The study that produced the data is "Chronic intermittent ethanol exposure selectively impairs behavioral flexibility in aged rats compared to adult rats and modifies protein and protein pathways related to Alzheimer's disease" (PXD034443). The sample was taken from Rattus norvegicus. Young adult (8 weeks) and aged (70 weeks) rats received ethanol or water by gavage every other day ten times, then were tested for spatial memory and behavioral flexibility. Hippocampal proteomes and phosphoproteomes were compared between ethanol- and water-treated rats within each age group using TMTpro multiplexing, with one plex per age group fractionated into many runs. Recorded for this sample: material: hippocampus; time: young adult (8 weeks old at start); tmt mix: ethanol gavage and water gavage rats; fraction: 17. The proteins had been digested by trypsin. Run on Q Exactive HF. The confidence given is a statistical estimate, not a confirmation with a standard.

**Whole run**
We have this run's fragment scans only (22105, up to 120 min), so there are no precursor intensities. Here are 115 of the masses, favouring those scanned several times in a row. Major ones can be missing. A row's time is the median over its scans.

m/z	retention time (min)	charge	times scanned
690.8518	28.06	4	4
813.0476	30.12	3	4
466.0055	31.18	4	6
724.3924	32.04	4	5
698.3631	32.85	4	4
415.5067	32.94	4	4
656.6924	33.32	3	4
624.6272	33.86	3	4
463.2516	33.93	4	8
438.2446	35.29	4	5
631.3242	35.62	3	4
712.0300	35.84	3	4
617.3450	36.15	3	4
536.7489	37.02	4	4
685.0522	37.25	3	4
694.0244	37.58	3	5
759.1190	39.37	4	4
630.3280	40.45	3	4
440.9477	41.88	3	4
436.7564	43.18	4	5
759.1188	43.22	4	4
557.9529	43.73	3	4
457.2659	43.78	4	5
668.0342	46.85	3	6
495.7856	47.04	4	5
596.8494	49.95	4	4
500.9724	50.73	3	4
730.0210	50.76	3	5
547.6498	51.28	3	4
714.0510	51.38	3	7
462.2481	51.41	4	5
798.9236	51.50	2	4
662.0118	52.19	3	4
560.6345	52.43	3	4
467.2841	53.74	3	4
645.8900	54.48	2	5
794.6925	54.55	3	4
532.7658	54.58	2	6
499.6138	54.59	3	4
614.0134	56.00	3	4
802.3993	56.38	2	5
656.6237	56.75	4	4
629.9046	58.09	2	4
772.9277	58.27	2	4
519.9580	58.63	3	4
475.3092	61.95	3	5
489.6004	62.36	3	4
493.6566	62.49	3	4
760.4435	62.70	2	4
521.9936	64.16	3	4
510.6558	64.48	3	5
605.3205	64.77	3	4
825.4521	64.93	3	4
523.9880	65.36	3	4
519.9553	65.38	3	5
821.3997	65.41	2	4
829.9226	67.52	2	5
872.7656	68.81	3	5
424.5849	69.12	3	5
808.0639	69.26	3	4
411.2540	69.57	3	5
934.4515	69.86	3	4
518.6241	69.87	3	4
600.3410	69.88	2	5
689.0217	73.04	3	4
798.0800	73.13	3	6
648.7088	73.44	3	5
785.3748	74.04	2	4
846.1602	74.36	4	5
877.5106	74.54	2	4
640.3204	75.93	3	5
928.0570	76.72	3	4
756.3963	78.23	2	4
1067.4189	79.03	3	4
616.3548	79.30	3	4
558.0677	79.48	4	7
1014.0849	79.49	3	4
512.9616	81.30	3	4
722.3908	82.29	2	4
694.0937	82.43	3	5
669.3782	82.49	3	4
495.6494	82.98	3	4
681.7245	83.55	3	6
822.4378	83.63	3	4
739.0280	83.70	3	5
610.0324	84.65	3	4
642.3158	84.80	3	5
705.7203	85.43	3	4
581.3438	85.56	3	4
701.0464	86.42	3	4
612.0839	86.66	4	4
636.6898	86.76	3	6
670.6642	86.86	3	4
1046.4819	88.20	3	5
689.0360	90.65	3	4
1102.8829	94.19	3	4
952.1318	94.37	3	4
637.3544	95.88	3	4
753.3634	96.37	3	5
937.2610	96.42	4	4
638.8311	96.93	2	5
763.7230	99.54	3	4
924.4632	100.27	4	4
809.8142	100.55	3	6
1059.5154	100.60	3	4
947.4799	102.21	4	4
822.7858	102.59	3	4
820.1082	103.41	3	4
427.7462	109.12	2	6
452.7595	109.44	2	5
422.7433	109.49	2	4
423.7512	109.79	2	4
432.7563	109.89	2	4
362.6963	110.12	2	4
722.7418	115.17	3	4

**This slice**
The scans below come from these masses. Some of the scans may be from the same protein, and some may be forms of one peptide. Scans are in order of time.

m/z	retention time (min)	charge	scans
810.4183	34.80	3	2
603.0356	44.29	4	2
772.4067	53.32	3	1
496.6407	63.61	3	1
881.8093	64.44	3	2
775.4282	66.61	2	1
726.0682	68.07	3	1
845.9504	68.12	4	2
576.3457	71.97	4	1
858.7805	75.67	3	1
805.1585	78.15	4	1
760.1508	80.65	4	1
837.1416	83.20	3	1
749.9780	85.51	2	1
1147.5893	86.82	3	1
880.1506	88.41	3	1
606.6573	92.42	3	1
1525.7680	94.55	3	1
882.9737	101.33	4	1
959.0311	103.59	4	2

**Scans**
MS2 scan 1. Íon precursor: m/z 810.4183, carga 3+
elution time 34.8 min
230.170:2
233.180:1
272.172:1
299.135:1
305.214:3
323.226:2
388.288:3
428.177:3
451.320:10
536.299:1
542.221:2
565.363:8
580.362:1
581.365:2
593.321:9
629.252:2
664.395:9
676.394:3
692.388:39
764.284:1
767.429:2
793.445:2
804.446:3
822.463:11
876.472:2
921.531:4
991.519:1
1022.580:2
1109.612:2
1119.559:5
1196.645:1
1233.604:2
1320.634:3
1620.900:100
Annotated peaks: b(5) 692.388 | y(4) 822.463 | y(1) 451.320 | b(4) 593.321 | a(5) 664.395 | y(2) 565.363 | b(9) 1119.559 | y(5) 921.531 | int PSNE 428.177 | y(4)-H2O 804.446 | intact tag 305.214 | b(11) 1320.634 | y(3)-NH3 676.394 | int PSNEN 542.221 | b(7) 876.472 | int PSNENS 629.252 | y(7) 1109.612 | b(10) 1233.604 | y(6) 1022.580 | int PSN 299.135 | b(3) 536.299 | y(8) 1196.645
Assignment: [+304.2071]-SGSGVPSNENSSTVEQNK[+304.2071]
ID confidence: 99%
From: Glutamate-rich 5 (Erich5, A0ABK0KZ75)

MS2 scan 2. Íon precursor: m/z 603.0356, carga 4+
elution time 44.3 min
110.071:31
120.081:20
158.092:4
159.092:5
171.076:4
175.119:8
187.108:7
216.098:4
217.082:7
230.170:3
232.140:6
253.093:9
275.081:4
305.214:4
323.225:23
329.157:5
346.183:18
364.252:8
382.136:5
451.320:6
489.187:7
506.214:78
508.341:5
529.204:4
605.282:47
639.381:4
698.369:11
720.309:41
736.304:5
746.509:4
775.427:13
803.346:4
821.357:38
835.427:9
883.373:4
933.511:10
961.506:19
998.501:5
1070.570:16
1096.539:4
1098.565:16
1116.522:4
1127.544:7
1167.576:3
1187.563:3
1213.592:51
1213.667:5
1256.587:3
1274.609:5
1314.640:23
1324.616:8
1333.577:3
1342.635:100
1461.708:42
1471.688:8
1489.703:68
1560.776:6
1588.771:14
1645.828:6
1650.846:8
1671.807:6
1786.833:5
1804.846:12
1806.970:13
Annotated peaks: b(9) 1342.635 | y(4) 506.214 | b(10) 1489.703 | b(8) 1213.592 | y(5) 605.282 | a(10) 1461.708 | y(6) 720.309 | y(7) 821.357 | imm(H) 110.071 | a(9) 1314.640 | imm(F) 120.081 | b(6) 961.506 | y(3) 346.183 | a(7) 1070.570 | b(7) 1098.565 | b(11) 1588.771 | b(5) 775.427 | b(13) 1804.846 | a(6) 933.511 | int HD 253.093 | b(10)-H2O 1471.688 | y(1) 175.119 | b(9)-H2O 1324.616 | y(4)-NH3 489.187 | int TD 217.082 | a(11) 1560.776 | y(2) 232.140 | b(12)-H2O 1671.807 | imm(W) 159.092 | b(13)-H2O 1786.833 | y(3)-NH3 329.157 | int PAWHDE 736.304 | int HDE 382.136 | int HDEF 529.204 | intact tag 305.214 | y(1)-NH3 158.092 | y(7)-H2O 803.346 | int C[+57.0215]N 275.081
Assignment: [+304.2071]-TNSPAWHDEFVTDVC[+57.0215]NGR
ID confidence: 99%
From: Protein kinase C epsilon type (Prkce, P09216)

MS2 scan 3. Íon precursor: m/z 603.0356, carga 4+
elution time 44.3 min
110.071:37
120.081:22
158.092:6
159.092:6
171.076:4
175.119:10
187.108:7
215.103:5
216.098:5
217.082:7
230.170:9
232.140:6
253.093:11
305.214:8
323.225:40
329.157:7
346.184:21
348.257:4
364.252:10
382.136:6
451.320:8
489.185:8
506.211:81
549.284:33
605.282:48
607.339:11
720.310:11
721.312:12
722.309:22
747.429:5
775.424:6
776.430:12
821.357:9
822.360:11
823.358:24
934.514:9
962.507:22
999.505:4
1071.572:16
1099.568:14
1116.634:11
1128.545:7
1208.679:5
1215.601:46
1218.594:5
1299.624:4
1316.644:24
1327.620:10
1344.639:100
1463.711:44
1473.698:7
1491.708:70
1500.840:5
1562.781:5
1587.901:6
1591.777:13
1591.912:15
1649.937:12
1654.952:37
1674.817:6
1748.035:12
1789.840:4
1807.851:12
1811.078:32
Same precursor as scan 2 and at about the same time. Recurring here: scan 2's b(5), y(1), y(2), y(3), y(4), y(5), y(6) and y(7).
Annotated peaks: y(4) 506.211 | y(5) 605.282 | imm(H) 110.071 | imm(F) 120.081 | y(3) 346.184 | b(3) 607.339 | y(6) 720.310 | y(1) 175.119 | y(7) 821.357 | y(4)-NH3 489.185 | intact tag 305.214 | y(3)-NH3 329.157 | y(2) 232.140 | int HDE 382.136 | y(1)-NH3 158.092 | imm(W) 159.092 | b(5) 775.424 | a(5) 747.429
Assignment: [+304.2071]-TNSPAWHDEFVTDVC[+57.0215]NGR
ID confidence: 99%
From: Protein kinase C epsilon type (Prkce, P09216)

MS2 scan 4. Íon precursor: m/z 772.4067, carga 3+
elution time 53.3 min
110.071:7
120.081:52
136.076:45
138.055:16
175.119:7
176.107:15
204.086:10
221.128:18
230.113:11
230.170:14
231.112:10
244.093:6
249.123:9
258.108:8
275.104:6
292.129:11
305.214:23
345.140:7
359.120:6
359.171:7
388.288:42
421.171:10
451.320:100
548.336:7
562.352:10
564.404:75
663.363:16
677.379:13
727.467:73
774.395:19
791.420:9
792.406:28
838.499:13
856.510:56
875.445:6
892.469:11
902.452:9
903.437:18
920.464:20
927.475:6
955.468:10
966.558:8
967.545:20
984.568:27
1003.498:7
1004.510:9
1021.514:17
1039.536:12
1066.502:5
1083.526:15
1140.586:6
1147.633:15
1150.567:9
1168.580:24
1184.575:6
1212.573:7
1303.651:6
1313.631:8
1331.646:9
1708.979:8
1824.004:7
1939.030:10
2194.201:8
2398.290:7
Annotated peaks: y(1) 451.320 | y(2) 564.404 | y(3) 727.467 | y(4) 856.510 | imm(F) 120.081 | imm(Y) 136.076 | int DDK[+304.2071]E 792.406 | y(5) 984.568 | b(7) 1168.580 | intact tag 305.214 | y(5)-NH3 967.545 | a(2) 221.128 | int DDK[+304.2071] 663.363 | y(6) 1147.633 | y(4)-H2O 838.499 | int DK[+304.2071]E 677.379 | b(6) 1039.536 | int YQ 292.129 | int TQ 230.113 | int K[+304.2071]E 562.352 | b(2)-H2O 231.112 | int EYQ 421.171 | y(10) 1939.030 | int QDDK[+304.2071] 791.420 | b(2) 249.123 | b(8) 1331.646 | b(7)-H2O 1150.567 | int QE 258.108 | y(8) 1708.979 | b(8)-H2O 1313.631 | y(5)-H2O 966.558 | int DK[+304.2071] 548.336 | y(9) 1824.004 | int TQD 345.140 | b(3)-H2O 359.171 | int QDD 359.120 | a(8) 1303.651 | a(7) 1140.586 | int QD 244.093
Assignment: FTQDDK[+304.2071]EYQEYLK[+304.2071]
ID confidence: 99%
From: RNA guanine-7 methyltransferase activating subunit (Ramac, D4AD33)

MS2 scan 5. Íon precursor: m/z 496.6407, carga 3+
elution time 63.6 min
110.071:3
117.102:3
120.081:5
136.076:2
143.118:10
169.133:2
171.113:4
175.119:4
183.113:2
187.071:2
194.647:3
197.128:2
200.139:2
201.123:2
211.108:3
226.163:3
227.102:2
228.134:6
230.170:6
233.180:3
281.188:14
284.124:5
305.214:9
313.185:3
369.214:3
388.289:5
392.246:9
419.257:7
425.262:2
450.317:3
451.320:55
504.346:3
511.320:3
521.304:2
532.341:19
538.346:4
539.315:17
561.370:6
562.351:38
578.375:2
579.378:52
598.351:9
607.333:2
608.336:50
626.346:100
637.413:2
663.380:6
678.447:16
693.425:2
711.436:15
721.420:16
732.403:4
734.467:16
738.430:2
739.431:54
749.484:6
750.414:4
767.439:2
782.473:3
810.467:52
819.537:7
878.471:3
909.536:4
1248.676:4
Annotated peaks: b(3) 626.346 | y(1) 451.320 | b(4) 739.431 | y(2) 579.378 | b(5) 810.467 | b(3)-H2O 608.336 | y(2)-NH3 562.351 | b(2) 539.315 | b(4)-H2O 721.420 | y(3) 678.447 | a(4) 711.436 | int AV-CO 143.118 | intact tag 305.214 | a(3) 598.351 | b(1) 392.246 | int VQ 228.134 | y(4) 749.484 | y(2)-H2O 561.370 | imm(F) 120.081 | b(6) 909.536 | int AV 171.113 | a(2) 511.320 | y(1)++ 226.163 | a(5) 782.473 | int SI-H2O 183.113 | int VQ-CO 200.139 | int SI 201.123 | b(2)-H2O 521.304
Assignment: [+304.2071]-SFSIAVQK[+304.2071]
ID confidence: 99%
From: Exocyst complex component 6 (Exoc6, O54923)

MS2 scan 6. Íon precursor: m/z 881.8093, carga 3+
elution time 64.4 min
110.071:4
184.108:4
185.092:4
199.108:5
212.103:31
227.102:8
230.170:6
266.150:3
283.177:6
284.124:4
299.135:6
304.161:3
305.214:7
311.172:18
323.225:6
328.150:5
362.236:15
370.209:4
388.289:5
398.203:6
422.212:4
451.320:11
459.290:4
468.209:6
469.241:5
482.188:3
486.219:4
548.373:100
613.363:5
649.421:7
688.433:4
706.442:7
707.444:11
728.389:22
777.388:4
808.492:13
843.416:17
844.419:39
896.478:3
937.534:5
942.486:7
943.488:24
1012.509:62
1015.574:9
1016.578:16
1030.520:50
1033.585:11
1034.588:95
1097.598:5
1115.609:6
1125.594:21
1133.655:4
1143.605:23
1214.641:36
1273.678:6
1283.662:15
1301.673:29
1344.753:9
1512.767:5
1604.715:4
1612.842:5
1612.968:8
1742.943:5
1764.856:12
Annotated peaks: y(2) 548.373 | b(5) 728.389 | int PNV 311.172 | b(6) 843.416 | b(1) 362.236 | y(7) 1033.585 | y(1) 451.320 | y(7)-H2O 1015.574 | y(3) 649.421 | b(7) 942.486 | y(4) 706.442 | intact tag 305.214 | int SPNV 398.203 | int SPN 299.135 | int PET 328.150 | b(4) 613.363 | b(2) 459.290 | int PETGT 486.219 | y(4)-H2O 688.433 | int PPGDD 482.188
Assignment: [+304.2071]-GPPGDDVSIASPNVPETGTPK[+304.2071]
ID confidence: 99%
From: HBS1-like protein (Hbs1l, Q6AXM7)

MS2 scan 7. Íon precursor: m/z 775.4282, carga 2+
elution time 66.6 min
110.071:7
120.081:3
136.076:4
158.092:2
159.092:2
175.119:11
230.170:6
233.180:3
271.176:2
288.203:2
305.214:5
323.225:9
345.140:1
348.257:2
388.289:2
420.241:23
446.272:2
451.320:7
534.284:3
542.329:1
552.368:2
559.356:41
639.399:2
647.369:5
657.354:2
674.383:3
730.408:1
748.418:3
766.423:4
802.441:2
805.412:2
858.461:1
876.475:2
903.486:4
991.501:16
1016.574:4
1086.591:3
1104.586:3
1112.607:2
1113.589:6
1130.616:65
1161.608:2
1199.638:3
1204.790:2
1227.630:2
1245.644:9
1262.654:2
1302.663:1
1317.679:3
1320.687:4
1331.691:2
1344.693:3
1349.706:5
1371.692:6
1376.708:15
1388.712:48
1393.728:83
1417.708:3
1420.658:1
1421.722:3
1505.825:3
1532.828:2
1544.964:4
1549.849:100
Annotated peaks: p 1549.849 | y(10) 1130.616 | y(5) 559.356 | b(1) 420.241 | b(6) 991.501 | y(1) 175.119 | y(10)-NH3 1113.589 | intact tag 305.214 | b(3) 647.369 | y(8) 903.486 | p-H2O++ 766.423 | y(9) 1016.574 | b(2) 534.284 | b(4) 748.418 | y(6) 674.383 | b(7) 1104.586 | b(5) 876.475 | y(7) 802.441 | y(4) 446.272 | y(10)-H2O 1112.607 | y(2)-NH3 271.176 | y(1)-NH3 158.092 | y(6)-NH3 657.354 | b(8) 1161.608 | b(9) 1262.654 | y(2) 288.203 | y(5)-NH3 542.329 | int TQD 345.140 | b(4)-H2O 730.408 | b(5)-H2O 858.461
Assignment: [+304.2071]-DNLTQDLGTLR
ID confidence: 99%
From: Glial fibrillary acidic protein (Gfap, P47819)

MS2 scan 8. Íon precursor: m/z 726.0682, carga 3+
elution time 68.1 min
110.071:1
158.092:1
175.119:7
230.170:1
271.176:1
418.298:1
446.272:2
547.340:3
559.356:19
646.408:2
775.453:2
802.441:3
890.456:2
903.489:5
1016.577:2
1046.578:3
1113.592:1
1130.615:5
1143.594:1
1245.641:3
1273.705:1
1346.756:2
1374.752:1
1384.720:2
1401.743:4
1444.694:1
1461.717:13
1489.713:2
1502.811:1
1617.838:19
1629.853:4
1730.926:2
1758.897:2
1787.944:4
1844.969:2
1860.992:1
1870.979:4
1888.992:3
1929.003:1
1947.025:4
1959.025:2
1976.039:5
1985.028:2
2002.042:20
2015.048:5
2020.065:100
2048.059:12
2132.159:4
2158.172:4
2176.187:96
Relative to scan 7, this peptide measures about 626.34 Da heavier. Recurring here: that scan's y(1), y(4), y(5), y(7), y(8), y(9) and y(10). Shifted by that mass: scan 7's b(1) to 1046.578 (b(6) here), b(3) to 1273.705 (b(8) here), b(4) to 1374.752 (b(9) here), b(5) to 1502.811 (b(10) here), b(6) to 1617.838 (b(11) here).
Annotated peaks: p 2176.187 | y(5) 559.356 | b(11) 1617.838 | y(1) 175.119 | y(10) 1130.615 | y(8) 903.489 | y(14) 1629.853 | y(12) 1401.743 | b(14)-H2O 1870.979 | b(13) 1787.944 | b(2) 547.340 | y(11) 1245.641 | b(14) 1888.992 | y(7) 802.441 | b(6) 1046.578 | b(3) 646.408 | a(9) 1346.756 | b(12) 1730.926 | y(15) 1758.897 | b(4) 775.453 | y(9) 1016.577 | y(4) 446.272 | y(12)-NH3 1384.720 | b(8) 1273.705 | b(10) 1502.811 | y(2)-NH3 271.176 | b(1) 418.298 | a(14) 1860.992 | b(7)-NH3 1143.594 | y(10)-NH3 1113.592 | y(1)-NH3 158.092 | b(9) 1374.752
Assignment: [+304.2071]-LEVERDNLTQDLGTLR
ID confidence: 99%
From: Glial fibrillary acidic protein (Gfap, P47819)

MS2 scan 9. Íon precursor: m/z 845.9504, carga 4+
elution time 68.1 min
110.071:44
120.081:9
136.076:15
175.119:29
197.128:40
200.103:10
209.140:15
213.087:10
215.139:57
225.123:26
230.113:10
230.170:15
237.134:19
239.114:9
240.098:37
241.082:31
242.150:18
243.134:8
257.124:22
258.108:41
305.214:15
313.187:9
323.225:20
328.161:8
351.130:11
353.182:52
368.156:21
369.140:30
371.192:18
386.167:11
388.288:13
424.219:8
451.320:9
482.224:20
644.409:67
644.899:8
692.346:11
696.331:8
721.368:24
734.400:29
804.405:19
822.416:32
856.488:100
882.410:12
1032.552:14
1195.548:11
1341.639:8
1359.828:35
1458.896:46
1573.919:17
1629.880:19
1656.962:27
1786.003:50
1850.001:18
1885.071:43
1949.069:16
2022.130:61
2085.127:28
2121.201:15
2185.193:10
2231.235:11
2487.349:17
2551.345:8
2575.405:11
Annotated peaks: y(8) 856.488 | y(6) 644.409 | y(16)-CH4SO 2022.130 | a(2) 215.139 | b(3)-H2O 353.182 | y(14)-CH4SO 1786.003 | y(11) 1458.896 | imm(H) 110.071 | y(15)-CH4SO 1885.071 | int QE 258.108 | int QE-H2O 240.098 | y(10) 1359.828 | y(1) 175.119 | y(13)-CH4SO 1656.962 | b(2)-H2O 225.123 | int QQ 257.124 | int QEQ-H2O 368.156 | b(4)-H2O 482.224 | int VH 237.134 | int LQ 242.150 | b(3) 371.192 | y(14) 1850.001 | y(12) 1573.919 | y(15) 1949.069 | int VH-CO 209.140 | y(17)-CH4SO 2121.201 | intact tag 305.214 | int QEQ 386.167 | int PD 213.087 | y(17) 2185.193 | int AQ 200.103 | int QE-CO 230.113 | int QLA 313.187 | b(2) 243.134 | y(9)++ 644.899 | int AQQ 328.161 | y(20)-H2O 2551.345
Assignment: ELQEQLAQQQVHVEM[+15.9949]DVAK[+304.2071]PDLTAALR
ID confidence: 90%
From: Glial fibrillary acidic protein (Gfap, P47819)

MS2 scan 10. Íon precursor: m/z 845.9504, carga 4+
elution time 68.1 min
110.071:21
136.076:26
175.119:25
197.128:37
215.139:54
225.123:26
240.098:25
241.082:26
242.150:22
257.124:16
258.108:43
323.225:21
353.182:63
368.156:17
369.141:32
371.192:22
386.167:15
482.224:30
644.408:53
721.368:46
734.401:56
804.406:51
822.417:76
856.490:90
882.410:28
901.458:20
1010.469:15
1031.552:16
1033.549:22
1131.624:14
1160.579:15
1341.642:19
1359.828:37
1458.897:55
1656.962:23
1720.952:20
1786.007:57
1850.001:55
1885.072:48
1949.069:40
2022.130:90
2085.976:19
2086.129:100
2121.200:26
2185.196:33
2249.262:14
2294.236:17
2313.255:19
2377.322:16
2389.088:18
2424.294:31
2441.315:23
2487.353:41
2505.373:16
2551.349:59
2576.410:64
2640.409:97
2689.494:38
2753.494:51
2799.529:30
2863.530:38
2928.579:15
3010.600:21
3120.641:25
Same precursor as scan 9 and at about the same time. Shared peaks include scan 9's y(1), y(6), y(8), y(10), y(11), y(14), y(15) and y(17).
Annotated peaks: y(16) 2086.129 | y(21) 2640.409 | y(8) 856.490 | y(16)-CH4SO 2022.130 | y(21)-CH4SO 2576.410 | b(3)-H2O 353.182 | y(20)-H2O 2551.349 | y(14)-CH4SO 1786.007 | y(14) 1850.001 | y(11) 1458.897 | a(2) 215.139 | y(6) 644.408 | y(22) 2753.494 | y(15)-CH4SO 1885.072 | int QE 258.108 | y(15) 1949.069 | y(23)-H2O 2863.530 | y(22)-CH4SO 2689.494 | y(10) 1359.828 | y(17) 2185.196 | y(19)-NH3 2424.294 | b(4)-H2O 482.224 | y(17)-CH4SO 2121.200 | b(2)-H2O 225.123 | int QE-H2O 240.098 | y(1) 175.119 | y(25)-H2O 3120.641 | y(13)-CH4SO 1656.962 | y(19) 2441.315 | b(3) 371.192 | int LQ 242.150 | y(24) 3010.600 | imm(H) 110.071 | y(13) 1720.952 | y(18) 2313.255 | int QEQ-H2O 368.156 | y(20)-CH4SO 2505.373 | int QQ 257.124 | y(19)-CH4SO 2377.322 | int QEQ 386.167 | y(18)-CH4SO 2249.262
Assignment: ELQEQLAQQQVHVEM[+15.9949]DVAK[+304.2071]PDLTAALR
ID confidence: 90%
Close rivals: EQLEQLAQQQVHVEM[+15.9949]DVAK[+304.2071]PDLTAALR [5%]
The peaks leave doubt about the order of one residue pair.
From: Glial fibrillary acidic protein (Gfap, P47819)

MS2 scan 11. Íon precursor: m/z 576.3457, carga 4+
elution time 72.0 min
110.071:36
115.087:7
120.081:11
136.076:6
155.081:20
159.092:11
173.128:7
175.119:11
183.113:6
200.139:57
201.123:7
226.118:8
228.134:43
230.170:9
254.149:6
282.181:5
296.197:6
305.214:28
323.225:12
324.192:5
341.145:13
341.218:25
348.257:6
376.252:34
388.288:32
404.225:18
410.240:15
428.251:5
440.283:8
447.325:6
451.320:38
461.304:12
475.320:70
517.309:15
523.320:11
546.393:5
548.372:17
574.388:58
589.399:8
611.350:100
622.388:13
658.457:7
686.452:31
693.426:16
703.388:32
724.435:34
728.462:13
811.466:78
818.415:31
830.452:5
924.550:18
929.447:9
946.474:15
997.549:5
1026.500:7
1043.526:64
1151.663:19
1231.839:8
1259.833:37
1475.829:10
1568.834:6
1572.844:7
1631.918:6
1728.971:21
Annotated peaks: b(2) 475.320 | y(9) 1043.526 | b(3) 574.388 | b(7) 1259.833 | b(1) 376.252 | y(6) 703.388 | int PGVK[+304.2071] 686.452 | y(7) 818.415 | intact tag 305.214 | y(13) 1728.971 | y(4) 404.225 | y(8) 946.474 | y(5) 517.309 | int PQD 341.145 | b(5) 728.462 | imm(W) 159.092 | y(1) 175.119 | y(10) 1475.829 | y(8)-NH3 929.447 | int GVK[+304.2071] 589.399 | a(7) 1231.839 | y(9)-NH3 1026.500 | int VVP 296.197 | int VPG 254.149 | y(12) 1631.918 | a(1) 348.257 | a(2) 447.325 | a(3) 546.393
Assignment: [+304.2071]-AVVPGVK[+304.2071]PQDWISAAR
ID confidence: 99%
From: Endoplasmic reticulum membrane protein complex subunit 7 (Emc7, A6HP51)

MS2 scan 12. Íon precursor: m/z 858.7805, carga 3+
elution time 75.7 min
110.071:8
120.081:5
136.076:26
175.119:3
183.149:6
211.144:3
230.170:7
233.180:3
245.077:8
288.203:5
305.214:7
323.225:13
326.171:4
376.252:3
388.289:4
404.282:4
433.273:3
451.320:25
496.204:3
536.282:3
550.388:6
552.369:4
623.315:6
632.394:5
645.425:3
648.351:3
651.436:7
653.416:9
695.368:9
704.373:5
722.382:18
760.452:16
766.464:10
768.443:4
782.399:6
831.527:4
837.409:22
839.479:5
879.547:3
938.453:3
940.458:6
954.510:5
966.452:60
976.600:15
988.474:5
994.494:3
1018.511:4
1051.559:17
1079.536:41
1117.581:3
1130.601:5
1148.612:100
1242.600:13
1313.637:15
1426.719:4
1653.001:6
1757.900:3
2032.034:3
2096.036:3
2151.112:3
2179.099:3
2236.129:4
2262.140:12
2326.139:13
Annotated peaks: y(8) 1148.612 | b(6) 966.452 | b(7) 1079.536 | imm(Y) 136.076 | y(1) 451.320 | b(5) 837.409 | b(4) 722.382 | y(7) 1051.559 | b(9) 1313.637 | b(8) 1242.600 | y(3) 653.416 | int DE 245.077 | intact tag 305.214 | int IP-CO 183.149 | b(3) 623.315 | b(4)-H2O 704.373 | y(8)-H2O 1130.601 | y(6) 954.510 | y(5) 839.479 | y(2) 552.369 | y(4) 768.443 | b(10) 1426.719 | b(2) 536.282 | int PPDAD 496.204 | b(1) 376.252 | a(6) 938.453 | int IP 211.144
Assignment: [+304.2071]-AC[+57.0215]SVDELYAIPPDADTTK[+304.2071]
ID confidence: 99%
From: Inactive tyrosine-protein kinase PEAK1 (Peak1, D4A563)

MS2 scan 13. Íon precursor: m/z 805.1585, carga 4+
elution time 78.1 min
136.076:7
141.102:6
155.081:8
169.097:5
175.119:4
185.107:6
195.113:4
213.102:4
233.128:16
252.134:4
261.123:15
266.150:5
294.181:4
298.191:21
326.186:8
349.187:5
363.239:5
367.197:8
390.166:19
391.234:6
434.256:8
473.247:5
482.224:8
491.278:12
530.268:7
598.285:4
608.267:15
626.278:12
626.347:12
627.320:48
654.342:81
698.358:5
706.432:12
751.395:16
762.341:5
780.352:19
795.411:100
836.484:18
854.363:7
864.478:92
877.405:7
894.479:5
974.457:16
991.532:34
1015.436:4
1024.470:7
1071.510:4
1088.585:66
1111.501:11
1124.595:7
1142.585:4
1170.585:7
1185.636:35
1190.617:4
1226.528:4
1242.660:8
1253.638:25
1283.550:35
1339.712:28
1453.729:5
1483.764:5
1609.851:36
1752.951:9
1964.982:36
Annotated peaks: y(9) 795.411 | b(5) 864.478 | b(3) 654.342 | y(12) 1088.585 | y(7) 627.320 | y(22) 1964.982 | y(13) 1185.636 | y(11) 991.532 | y(15) 1339.712 | b(8) 1253.638 | int PYE 390.166 | a(5) 836.484 | b(4) 751.395 | int YP-CO 233.128 | int YP 261.123 | a(3) 626.347 | b(2) 491.278 | int PPATD 482.224 | y(14) 1242.660 | int PPAT 367.197 | int PG 155.081 | b(1) 434.256 | b(7) 1124.595 | imm(Y) 136.076 | y(6) 530.268 | int PA-CO 141.102 | int PPPV 391.234 | y(5) 473.247 | int PA 169.097 | y(17) 1483.764 | int PPA 266.150 | y(10) 894.479 | y(8) 698.358 | int PGPP 349.187 | int PP 195.113 | y(1) 175.119 | int PPV 294.181 | int PGP 252.134
Assignment: [+304.2071]-EGYPLPYEPPATDGSPGPPPVPAPGPGSGR
ID confidence: 99%
From: Disks large-associated protein 3 (Dlgap3, P97838)

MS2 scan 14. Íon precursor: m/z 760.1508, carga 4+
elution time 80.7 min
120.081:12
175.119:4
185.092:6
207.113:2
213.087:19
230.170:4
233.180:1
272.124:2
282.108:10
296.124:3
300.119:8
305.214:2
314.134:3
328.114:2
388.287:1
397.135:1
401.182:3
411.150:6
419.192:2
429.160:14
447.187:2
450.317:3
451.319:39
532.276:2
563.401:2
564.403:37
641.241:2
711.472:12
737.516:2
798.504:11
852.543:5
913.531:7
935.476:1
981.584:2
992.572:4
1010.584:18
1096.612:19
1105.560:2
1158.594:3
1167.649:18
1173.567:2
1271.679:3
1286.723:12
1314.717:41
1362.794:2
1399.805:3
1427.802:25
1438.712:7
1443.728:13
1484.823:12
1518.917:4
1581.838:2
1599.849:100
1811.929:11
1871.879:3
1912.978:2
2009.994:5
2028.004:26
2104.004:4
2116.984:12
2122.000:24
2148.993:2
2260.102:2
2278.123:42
Annotated peaks: b(9) 1599.849 | b(6) 1314.717 | y(1) 451.319 | y(2) 564.403 | b(13) 2028.004 | b(7) 1427.802 | b(4) 1096.612 | int DP 213.087 | b(5) 1167.649 | y(6) 1010.584 | int DPDT 429.160 | b(8) 1484.823 | a(6) 1286.723 | imm(F) 120.081 | y(3) 711.472 | y(4) 798.504 | b(11) 1811.929 | int PDS-H2O 282.108 | int PDS 300.119 | y(5) 913.531 | int DP-CO 185.092 | b(2) 852.543 | b(13)-H2O 2009.994 | y(6)-H2O 992.572 | a(7) 1399.805 | int PDT 314.134 | int PDT-H2O 296.124 | b(9)-H2O 1581.838 | int DPD 328.114 | intact tag 305.214 | int PDSF 447.187 | b(12) 1912.978 | b(3) 981.584 | int PDTDPD 641.241 | b(1) 737.516
Assignment: [+304.2071]-K[+304.2071]DEDAFLGDPDTDPDSFLK[+304.2071]
ID confidence: 99%
From: Glutathione hydrolase 7 (Ggt7, Q99MZ4)

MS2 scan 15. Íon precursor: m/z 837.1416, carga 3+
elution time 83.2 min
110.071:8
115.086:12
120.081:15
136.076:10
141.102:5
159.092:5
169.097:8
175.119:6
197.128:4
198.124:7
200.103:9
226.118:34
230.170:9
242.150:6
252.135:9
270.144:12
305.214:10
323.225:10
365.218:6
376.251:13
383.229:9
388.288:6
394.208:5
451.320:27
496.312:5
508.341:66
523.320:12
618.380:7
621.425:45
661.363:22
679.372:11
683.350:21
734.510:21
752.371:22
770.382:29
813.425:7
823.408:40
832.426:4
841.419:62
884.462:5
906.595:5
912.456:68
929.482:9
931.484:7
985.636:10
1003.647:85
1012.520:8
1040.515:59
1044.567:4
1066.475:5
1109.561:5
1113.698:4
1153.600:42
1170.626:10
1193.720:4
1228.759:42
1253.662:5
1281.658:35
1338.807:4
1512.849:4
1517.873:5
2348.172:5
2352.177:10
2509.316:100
Annotated peaks: y(7) 1003.647 | b(6) 912.456 | y(2) 508.341 | b(5) 841.419 | b(7) 1040.515 | y(3) 621.425 | y(9) 1228.759 | b(8) 1153.600 | b(5)-H2O 823.408 | b(9) 1281.658 | int QP 226.118 | b(4) 770.382 | y(1) 451.320 | b(4)-H2O 752.371 | y(4) 734.510 | b(3) 683.350 | imm(F) 120.081 | b(1) 376.251 | b(2) 523.320 | int PAT 270.144 | intact tag 305.214 | y(7)-H2O 985.636 | int AQ 200.103 | int PAT-H2O 252.135 | int PATL 383.229 | int PA 169.097 | a(7) 1012.520 | int QP-CO 198.124 | a(5) 813.425 | int QL 242.150 | y(6) 906.595 | a(6) 884.462 | a(9) 1253.662 | int PQPA 394.208 | int PA-CO 141.102 | int PATLL 496.312 | y(10)-H2O 1338.807 | y(8)-H2O 1113.698
Assignment: [+304.2071]-AFC[+57.0215]SAAQLQPQPATLLGK[+304.2071]
ID confidence: 99%
From: Numb-like protein (Numbl, A1L1I3)

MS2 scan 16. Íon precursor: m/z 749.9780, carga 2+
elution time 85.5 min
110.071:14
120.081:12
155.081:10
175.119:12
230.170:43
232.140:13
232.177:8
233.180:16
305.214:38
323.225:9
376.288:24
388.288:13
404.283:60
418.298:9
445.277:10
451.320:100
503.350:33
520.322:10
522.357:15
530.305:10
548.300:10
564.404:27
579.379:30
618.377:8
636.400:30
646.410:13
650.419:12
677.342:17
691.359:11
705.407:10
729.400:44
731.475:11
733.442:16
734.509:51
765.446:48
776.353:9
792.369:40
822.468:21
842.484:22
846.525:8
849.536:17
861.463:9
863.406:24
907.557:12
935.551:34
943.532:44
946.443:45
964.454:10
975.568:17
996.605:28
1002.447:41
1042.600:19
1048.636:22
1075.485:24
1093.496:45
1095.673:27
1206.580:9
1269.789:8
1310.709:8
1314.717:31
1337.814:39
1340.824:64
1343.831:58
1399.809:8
Annotated peaks: y(1) 451.320 | b(1) 404.283 | y(4) 734.509 | b(4) 765.446 | intact tag 305.214 | b(6) 935.551 | b(2) 503.350 | y(6) 996.605 | y(2) 564.404 | y(7) 1095.673 | a(1) 376.288 | b(7) 1048.636 | b(5) 822.468 | y(5) 849.536 | imm(F) 120.081 | a(6) 907.557 | b(3) 650.419
Assignment: [+304.2071]-VVFN[+0.9840]GLLK[+304.2071]
ID confidence: 99%
From: Protein kinase C epsilon type (Prkce, P09216)

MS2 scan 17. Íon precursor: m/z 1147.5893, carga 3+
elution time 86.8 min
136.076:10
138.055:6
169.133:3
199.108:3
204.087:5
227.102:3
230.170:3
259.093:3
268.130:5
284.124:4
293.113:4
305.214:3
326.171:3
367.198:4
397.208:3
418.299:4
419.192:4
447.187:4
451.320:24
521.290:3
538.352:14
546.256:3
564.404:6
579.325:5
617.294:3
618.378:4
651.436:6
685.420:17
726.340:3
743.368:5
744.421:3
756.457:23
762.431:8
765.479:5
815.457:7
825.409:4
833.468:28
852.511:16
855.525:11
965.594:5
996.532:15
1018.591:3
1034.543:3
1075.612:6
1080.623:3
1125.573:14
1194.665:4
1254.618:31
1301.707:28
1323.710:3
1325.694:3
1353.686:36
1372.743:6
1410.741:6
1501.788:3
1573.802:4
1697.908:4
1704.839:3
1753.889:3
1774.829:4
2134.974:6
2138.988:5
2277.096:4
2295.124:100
Annotated peaks: y(9) 1301.707 | y(1) 451.320 | y(4) 756.457 | y(3) 685.420 | y(2) 538.352 | y(5) 855.525 | imm(Y) 136.076 | y(10) 1372.743 | y(7) 1075.612 | b(7) 743.368 | int PEGY 447.187 | y(13) 1697.908 | b(3)-NH3 284.124 | b(8)-NH3 825.409 | int IDP 326.171 | y(11) 1501.788 | int PVEA 397.208 | b(7)-NH3 726.340 | intact tag 305.214 | y(6) 1018.591 | int PEGYVA 617.294 | int PEGYV 546.256
Assignment: NSVSQNLVTINSGSNIDPVEAPEGYVAFSK[+304.2071]
ID confidence: 90%
From: Transferrin receptor protein 1 (Tfrc, Q99376)

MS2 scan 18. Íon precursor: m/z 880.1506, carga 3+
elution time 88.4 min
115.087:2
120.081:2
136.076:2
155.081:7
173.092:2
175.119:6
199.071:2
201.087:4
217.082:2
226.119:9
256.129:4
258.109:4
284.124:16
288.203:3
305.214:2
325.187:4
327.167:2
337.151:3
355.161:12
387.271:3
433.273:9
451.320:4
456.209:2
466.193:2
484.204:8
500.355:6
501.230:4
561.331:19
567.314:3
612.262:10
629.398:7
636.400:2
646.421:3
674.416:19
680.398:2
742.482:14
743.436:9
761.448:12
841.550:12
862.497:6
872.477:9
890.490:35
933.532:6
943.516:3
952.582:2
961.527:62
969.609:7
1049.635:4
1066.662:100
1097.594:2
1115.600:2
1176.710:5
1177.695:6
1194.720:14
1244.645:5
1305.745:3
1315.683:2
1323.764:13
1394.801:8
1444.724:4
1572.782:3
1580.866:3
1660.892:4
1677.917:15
Annotated peaks: y(9) 1066.662 | b(6) 961.527 | b(5) 890.490 | b(3) 674.416 | b(2) 561.331 | int PGE 284.124 | y(15) 1677.917 | y(10) 1194.720 | y(6) 742.482 | y(11) 1323.764 | b(4) 761.448 | y(7) 841.550 | int EQP 355.161 | int PGEAEQ 612.262 | b(5)-H2O 872.477 | int QP 226.119 | b(1) 433.273 | b(4)-H2O 743.436 | y(12) 1394.801 | int PGEAE 484.204 | int PG 155.081 | y(8) 969.609 | y(5) 629.398 | y(10)-NH3 1177.695 | a(6) 933.532 | y(4) 500.355 | y(1) 175.119 | a(5) 862.497 | y(10)-H2O 1176.710 | b(9) 1244.645 | int PQV 325.187 | int EQ 258.109 | y(9)-NH3 1049.635 | int EA 201.087 | y(15)-NH3 1660.892 | b(11) 1444.724 | y(14) 1580.866 | y(3) 387.271 | int EQP-H2O 337.151 | int PQVLE 567.314 | a(3) 646.421 | y(11)-H2O 1305.745 | y(2) 288.203 | b(12) 1572.782 | b(6)-H2O 943.516 | b(10) 1315.683 | y(8)-NH3 952.582 | b(8)-H2O 1097.594 | int SE-H2O 199.071 | int SE 217.082 | int EA-CO 173.092 | int PQVLEI 680.398 | b(8) 1115.600 | intact tag 305.214
Assignment: [+304.2071]-QQLSEAPGEAEQPQVLEIVLR
ID confidence: 99%
From: Glutamate-rich 5 (Erich5, A0ABK0KZ75)

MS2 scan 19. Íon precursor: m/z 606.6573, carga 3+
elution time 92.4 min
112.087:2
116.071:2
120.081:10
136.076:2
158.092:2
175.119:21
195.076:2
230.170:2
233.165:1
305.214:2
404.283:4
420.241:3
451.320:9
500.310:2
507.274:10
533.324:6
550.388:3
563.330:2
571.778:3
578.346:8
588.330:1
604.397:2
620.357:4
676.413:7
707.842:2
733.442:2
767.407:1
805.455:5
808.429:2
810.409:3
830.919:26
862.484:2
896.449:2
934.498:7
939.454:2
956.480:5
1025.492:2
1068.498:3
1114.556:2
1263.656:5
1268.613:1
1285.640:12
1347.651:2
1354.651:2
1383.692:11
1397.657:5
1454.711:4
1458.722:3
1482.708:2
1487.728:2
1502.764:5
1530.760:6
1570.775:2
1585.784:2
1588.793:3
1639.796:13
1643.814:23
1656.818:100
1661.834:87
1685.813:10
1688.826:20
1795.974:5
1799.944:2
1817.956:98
Annotated peaks: p 1817.956 | y(1) 175.119 | y(10) 1285.640 | b(9) 1383.692 | imm(F) 120.081 | y(5) 676.413 | b(10) 1530.760 | b(2) 533.324 | a(10) 1502.764 | y(11)-NH3 1397.657 | y(7) 956.480 | b(3) 620.357 | b(1) 404.283 | y(8)-NH3 1068.498 | y(6)-NH3 810.409 | y(1)-NH3 158.092 | b(4) 733.442 | intact tag 305.214 | y(7)-NH3 939.454 | b(5) 862.484 | y(4) 563.330 | y(11)++ 707.842 | imm(R-NH3) 112.087 | y(10)-NH3 1268.613
Assignment: [+304.2071]-VESLEEEIQFLR, carrying a sodium ion in place of a proton (+21.982 Da) at an undetermined site
ID confidence: 90%
From: Glial fibrillary acidic protein (Gfap, P47819)

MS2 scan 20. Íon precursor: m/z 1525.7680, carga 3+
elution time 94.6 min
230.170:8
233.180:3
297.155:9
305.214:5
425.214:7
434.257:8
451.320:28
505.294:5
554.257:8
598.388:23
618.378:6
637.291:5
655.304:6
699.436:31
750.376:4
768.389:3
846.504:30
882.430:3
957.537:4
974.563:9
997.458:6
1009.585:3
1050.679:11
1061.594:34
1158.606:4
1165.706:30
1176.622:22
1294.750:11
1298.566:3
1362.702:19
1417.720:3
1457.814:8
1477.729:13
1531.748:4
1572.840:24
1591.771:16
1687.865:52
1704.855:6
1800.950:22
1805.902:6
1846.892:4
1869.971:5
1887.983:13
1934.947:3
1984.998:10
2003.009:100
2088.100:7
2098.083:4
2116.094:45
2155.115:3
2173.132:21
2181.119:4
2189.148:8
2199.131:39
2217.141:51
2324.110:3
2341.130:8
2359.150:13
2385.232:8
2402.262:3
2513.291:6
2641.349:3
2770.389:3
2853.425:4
Annotated peaks: b(12) 2003.009 | b(9) 1687.865 | b(14) 2217.141 | b(13) 2116.094 | b(14)-H2O 2199.131 | y(6) 1061.594 | y(3) 699.436 | b(5) 1165.706 | y(4) 846.504 | y(1) 451.320 | b(8) 1572.840 | y(2) 598.388 | y(7) 1176.622 | b(10) 1800.950 | y(8) 1362.702 | y(10) 1591.771 | b(11) 1887.983 | y(9) 1477.729 | y(17) 2359.150 | b(6) 1294.750 | b(4) 1050.679 | b(12)-H2O 1984.998 | y(5) 974.563 | int PAQ 297.155 | b(7) 1457.814 | y(17)-H2O 2341.130 | b(16) 2385.232 | b(1) 434.257 | int PAQQE 554.257 | a(14) 2189.148 | a(13) 2088.100 | int PAQQ 425.214 | int PAQQET 655.304 | y(11) 1704.855 | y(12) 1805.902 | b(17) 2513.291 | b(3) 618.378 | intact tag 305.214 | b(11)-H2O 1869.971 | b(2) 505.294 | b(13)-H2O 2098.083 | y(7)-H2O 1158.606 | b(20)-H2O 2853.425 | y(5)-NH3 957.537 | b(18) 2641.349 | y(13) 1934.947 | b(19) 2770.389
Assignment: [+304.2071]-EALK[+304.2071]DEYDDLSDLTPAQQETLNDWDSQFTFK[+304.2071]
ID confidence: 99%
From: Membrane-associated progesterone receptor component 1 (Pgrmc1, P70580)

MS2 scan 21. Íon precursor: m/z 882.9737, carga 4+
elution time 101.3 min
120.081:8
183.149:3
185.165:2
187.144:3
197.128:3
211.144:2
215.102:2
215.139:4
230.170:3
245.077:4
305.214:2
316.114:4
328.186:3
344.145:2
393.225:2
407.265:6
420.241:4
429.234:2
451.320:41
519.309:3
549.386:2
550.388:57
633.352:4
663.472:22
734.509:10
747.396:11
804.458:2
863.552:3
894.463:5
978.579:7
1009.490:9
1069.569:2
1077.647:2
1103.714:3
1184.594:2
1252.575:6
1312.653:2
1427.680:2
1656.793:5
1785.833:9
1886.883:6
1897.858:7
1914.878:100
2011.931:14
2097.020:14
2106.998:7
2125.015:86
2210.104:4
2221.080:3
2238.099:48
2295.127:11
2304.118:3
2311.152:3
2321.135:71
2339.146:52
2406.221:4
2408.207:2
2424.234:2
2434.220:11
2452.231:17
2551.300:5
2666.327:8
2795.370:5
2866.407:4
Annotated peaks: b(13) 1914.878 | b(15) 2125.015 | b(17)-H2O 2321.135 | y(2) 550.388 | b(17) 2339.146 | b(16) 2238.099 | y(1) 451.320 | y(3) 663.472 | b(18) 2452.231 | b(14) 2011.931 | a(15) 2097.020 | b(4) 747.396 | b(18)-H2O 2434.220 | y(4) 734.509 | b(12) 1785.833 | b(6) 1009.490 | b(20) 2666.327 | imm(F) 120.081 | y(6) 978.579 | b(15)-H2O 2106.998 | b(13)-NH3 1897.858 | a(13) 1886.883 | b(8) 1252.575 | b(11) 1656.793 | b(5) 894.463 | b(19) 2551.300 | b(21) 2795.370 | a(16) 2210.104 | int DE 245.077 | b(22) 2866.407 | b(1) 420.241 | b(3) 633.352 | int LT 215.139 | int DEA 316.114 | int LT-CO 187.144 | int PI-CO 183.149 | y(5) 863.552 | b(16)-NH3 2221.080 | a(17) 2311.152 | int LT-H2O 197.128 | int LVD 328.186 | b(2) 519.309 | int TLVD 429.234 | y(7) 1077.647 | a(18) 2424.234 | int VD 215.102 | int VDE 344.145 | int PI 211.144 | intact tag 305.214
Assignment: [+304.2071]-DVNNFDQDFTREEPILTLVDEAIVK[+304.2071]
ID confidence: 99%
From: Protein kinase C epsilon type (Prkce, P09216)

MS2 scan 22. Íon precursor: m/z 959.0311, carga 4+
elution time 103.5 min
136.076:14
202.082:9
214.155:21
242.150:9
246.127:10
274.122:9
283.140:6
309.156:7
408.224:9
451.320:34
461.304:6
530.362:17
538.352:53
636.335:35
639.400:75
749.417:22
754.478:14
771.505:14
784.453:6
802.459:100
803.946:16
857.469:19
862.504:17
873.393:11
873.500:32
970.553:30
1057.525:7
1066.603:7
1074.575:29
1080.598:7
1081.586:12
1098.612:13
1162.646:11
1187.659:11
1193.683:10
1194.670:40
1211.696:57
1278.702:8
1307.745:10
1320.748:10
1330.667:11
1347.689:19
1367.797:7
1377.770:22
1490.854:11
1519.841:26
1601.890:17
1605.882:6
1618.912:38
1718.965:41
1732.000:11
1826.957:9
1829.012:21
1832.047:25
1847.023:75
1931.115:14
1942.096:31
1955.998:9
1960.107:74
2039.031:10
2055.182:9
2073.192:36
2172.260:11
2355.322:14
Annotated peaks: y(4) 802.459 | b(14) 1847.023 | y(3) 639.400 | b(15) 1960.107 | b(8) 1211.696 | y(2) 538.352 | b(8)-NH3 1194.670 | b(12) 1618.912 | b(16) 2073.192 | int PPNVLD 636.335 | y(1) 451.320 | y(5) 873.500 | b(15)-H2O 1942.096 | int PK[+304.2071]PDDL 970.553 | y(7) 1074.575 | b(11) 1519.841 | a(2) 214.155 | b(14)-H2O 1829.012 | int PK[+304.2071]PDD 857.469 | y(9) 1347.689 | int PK[+304.2071] 530.362 | b(12)-NH3 1601.890 | b(19)-H2O 2355.322 | b(4)-NH3 754.478 | imm(Y) 136.076 | b(4) 771.505 | b(7) 1098.612 | b(7)-NH3 1081.586 | b(17) 2172.260 | y(9)-NH3 1330.667 | b(13) 1732.000 | y(8) 1187.659 | int IC[+57.0215]-CO 246.127 | b(8)-H2O 1193.683 | b(16)-H2O 2055.182 | int IC[+57.0215] 274.122 | b(2) 242.150 | int NS 202.082 | int PPNV 408.224 | int PPN 309.156 | b(7)-H2O 1080.598 | y(4)-H2O 784.453
Assignment: QIPK[+304.2071]PDDLPPNVLDLIVNSIC[+57.0215]INSAYTSK[+304.2071]
ID confidence: 99%
From: Plasma membrane calcium-transporting ATPase 4 (Atp2b4, Q64542)

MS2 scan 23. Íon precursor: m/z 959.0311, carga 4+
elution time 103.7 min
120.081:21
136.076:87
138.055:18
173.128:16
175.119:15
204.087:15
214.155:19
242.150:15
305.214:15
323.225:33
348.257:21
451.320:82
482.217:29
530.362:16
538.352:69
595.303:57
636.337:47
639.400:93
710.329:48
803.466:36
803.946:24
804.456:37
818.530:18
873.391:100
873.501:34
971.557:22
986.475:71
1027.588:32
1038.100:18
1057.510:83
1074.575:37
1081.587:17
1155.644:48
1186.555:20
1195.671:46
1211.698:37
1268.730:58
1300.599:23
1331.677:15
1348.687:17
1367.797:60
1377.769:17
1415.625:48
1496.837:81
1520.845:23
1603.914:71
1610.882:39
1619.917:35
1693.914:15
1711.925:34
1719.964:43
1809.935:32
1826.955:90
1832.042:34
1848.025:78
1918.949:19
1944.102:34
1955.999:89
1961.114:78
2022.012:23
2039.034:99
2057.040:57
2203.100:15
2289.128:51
The same precursor as scan 22 and at about the same time. The peaks in common include scan 22's b(2), b(8), y(1), y(2), y(3), y(5) and y(7).
Annotated peaks: y(3) 639.400 | imm(Y) 136.076 | y(1) 451.320 | y(2) 538.352 | y(7) 1074.575 | b(8) 1211.698 | y(5) 873.501 | b(15)-H2O++ 971.557 | a(2) 214.155 | b(7)-NH3 1081.587 | b(2) 242.150 | intact tag 305.214
Assignment: QIPK[+304.2071]PDDLPPNVLDLIVNSIC[+57.0215]INSAYTSK[+304.2071]
ID confidence: 90%
From: Plasma membrane calcium-transporting ATPase 4 (Atp2b4, Q64542)

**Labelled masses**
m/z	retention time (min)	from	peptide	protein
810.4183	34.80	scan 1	[+304.2071]-SGSGVPSNENSSTVEQNK[+304.2071]	Erich5
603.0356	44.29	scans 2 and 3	[+304.2071]-TNSPAWHDEFVTDVC[+57.0215]NGR	Prkce
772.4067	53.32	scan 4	FTQDDK[+304.2071]EYQEYLK[+304.2071]	Ramac
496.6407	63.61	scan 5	[+304.2071]-SFSIAVQK[+304.2071]	Exoc6
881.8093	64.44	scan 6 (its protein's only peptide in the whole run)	[+304.2071]-GPPGDDVSIASPNVPETGTPK[+304.2071]	Hbs1l (rests on one peptide)
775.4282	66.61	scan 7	[+304.2071]-DNLTQDLGTLR	Gfap
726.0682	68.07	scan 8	[+304.2071]-LEVERDNLTQDLGTLR	Gfap
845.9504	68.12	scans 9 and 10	ELQEQLAQQQVHVEM[+15.9949]DVAK[+304.2071]PDLTAALR	Gfap
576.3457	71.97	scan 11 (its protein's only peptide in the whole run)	[+304.2071]-AVVPGVK[+304.2071]PQDWISAAR	Emc7 (rests on one peptide)
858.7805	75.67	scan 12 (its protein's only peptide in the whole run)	[+304.2071]-AC[+57.0215]SVDELYAIPPDADTTK[+304.2071]	Peak1 (rests on one peptide)
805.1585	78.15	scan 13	[+304.2071]-EGYPLPYEPPATDGSPGPPPVPAPGPGSGR	Dlgap3
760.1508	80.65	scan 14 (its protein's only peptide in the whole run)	[+304.2071]-K[+304.2071]DEDAFLGDPDTDPDSFLK[+304.2071]	Ggt7 (rests on one peptide)
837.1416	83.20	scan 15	[+304.2071]-AFC[+57.0215]SAAQLQPQPATLLGK[+304.2071]	Numbl
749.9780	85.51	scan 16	[+304.2071]-VVFN[+0.9840]GLLK[+304.2071]	Prkce
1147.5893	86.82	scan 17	NSVSQNLVTINSGSNIDPVEAPEGYVAFSK[+304.2071]	Tfrc
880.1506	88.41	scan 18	[+304.2071]-QQLSEAPGEAEQPQVLEIVLR	Erich5
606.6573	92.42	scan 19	[+304.2071]-VESLEEEIQFLR with a sodium ion in place of a proton (+21.982 Da) (unlocalised)	Gfap
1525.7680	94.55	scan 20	[+304.2071]-EALK[+304.2071]DEYDDLSDLTPAQQETLNDWDSQFTFK[+304.2071]	Pgrmc1
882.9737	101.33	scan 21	[+304.2071]-DVNNFDQDFTREEPILTLVDEAIVK[+304.2071]	Prkce
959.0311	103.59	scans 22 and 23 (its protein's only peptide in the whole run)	QIPK[+304.2071]PDDLPPNVLDLIVNSIC[+57.0215]INSAYTSK[+304.2071]	Atp2b4 (rests on one peptide)

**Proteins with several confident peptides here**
- Scans 1 and 18: 2 peptides of Glutamate-rich 5 (Erich5, A0ABK0KZ75). These scans cover residues 17-34 and 234-254 of its 367 residues.
- Scans 2, 3, 16 and 21: 3 peptides of Protein kinase C epsilon type (Prkce, P09216). These scans cover residues 2-9, 60-77 and 694-718 of its 737 residues.
- Scans 7, 8, 9, 10 and 19: 4 peptides of Glial fibrillary acidic protein (Gfap, P47819). These scans cover residues 135-150, 188-199 and 208-234 of its 430 residues.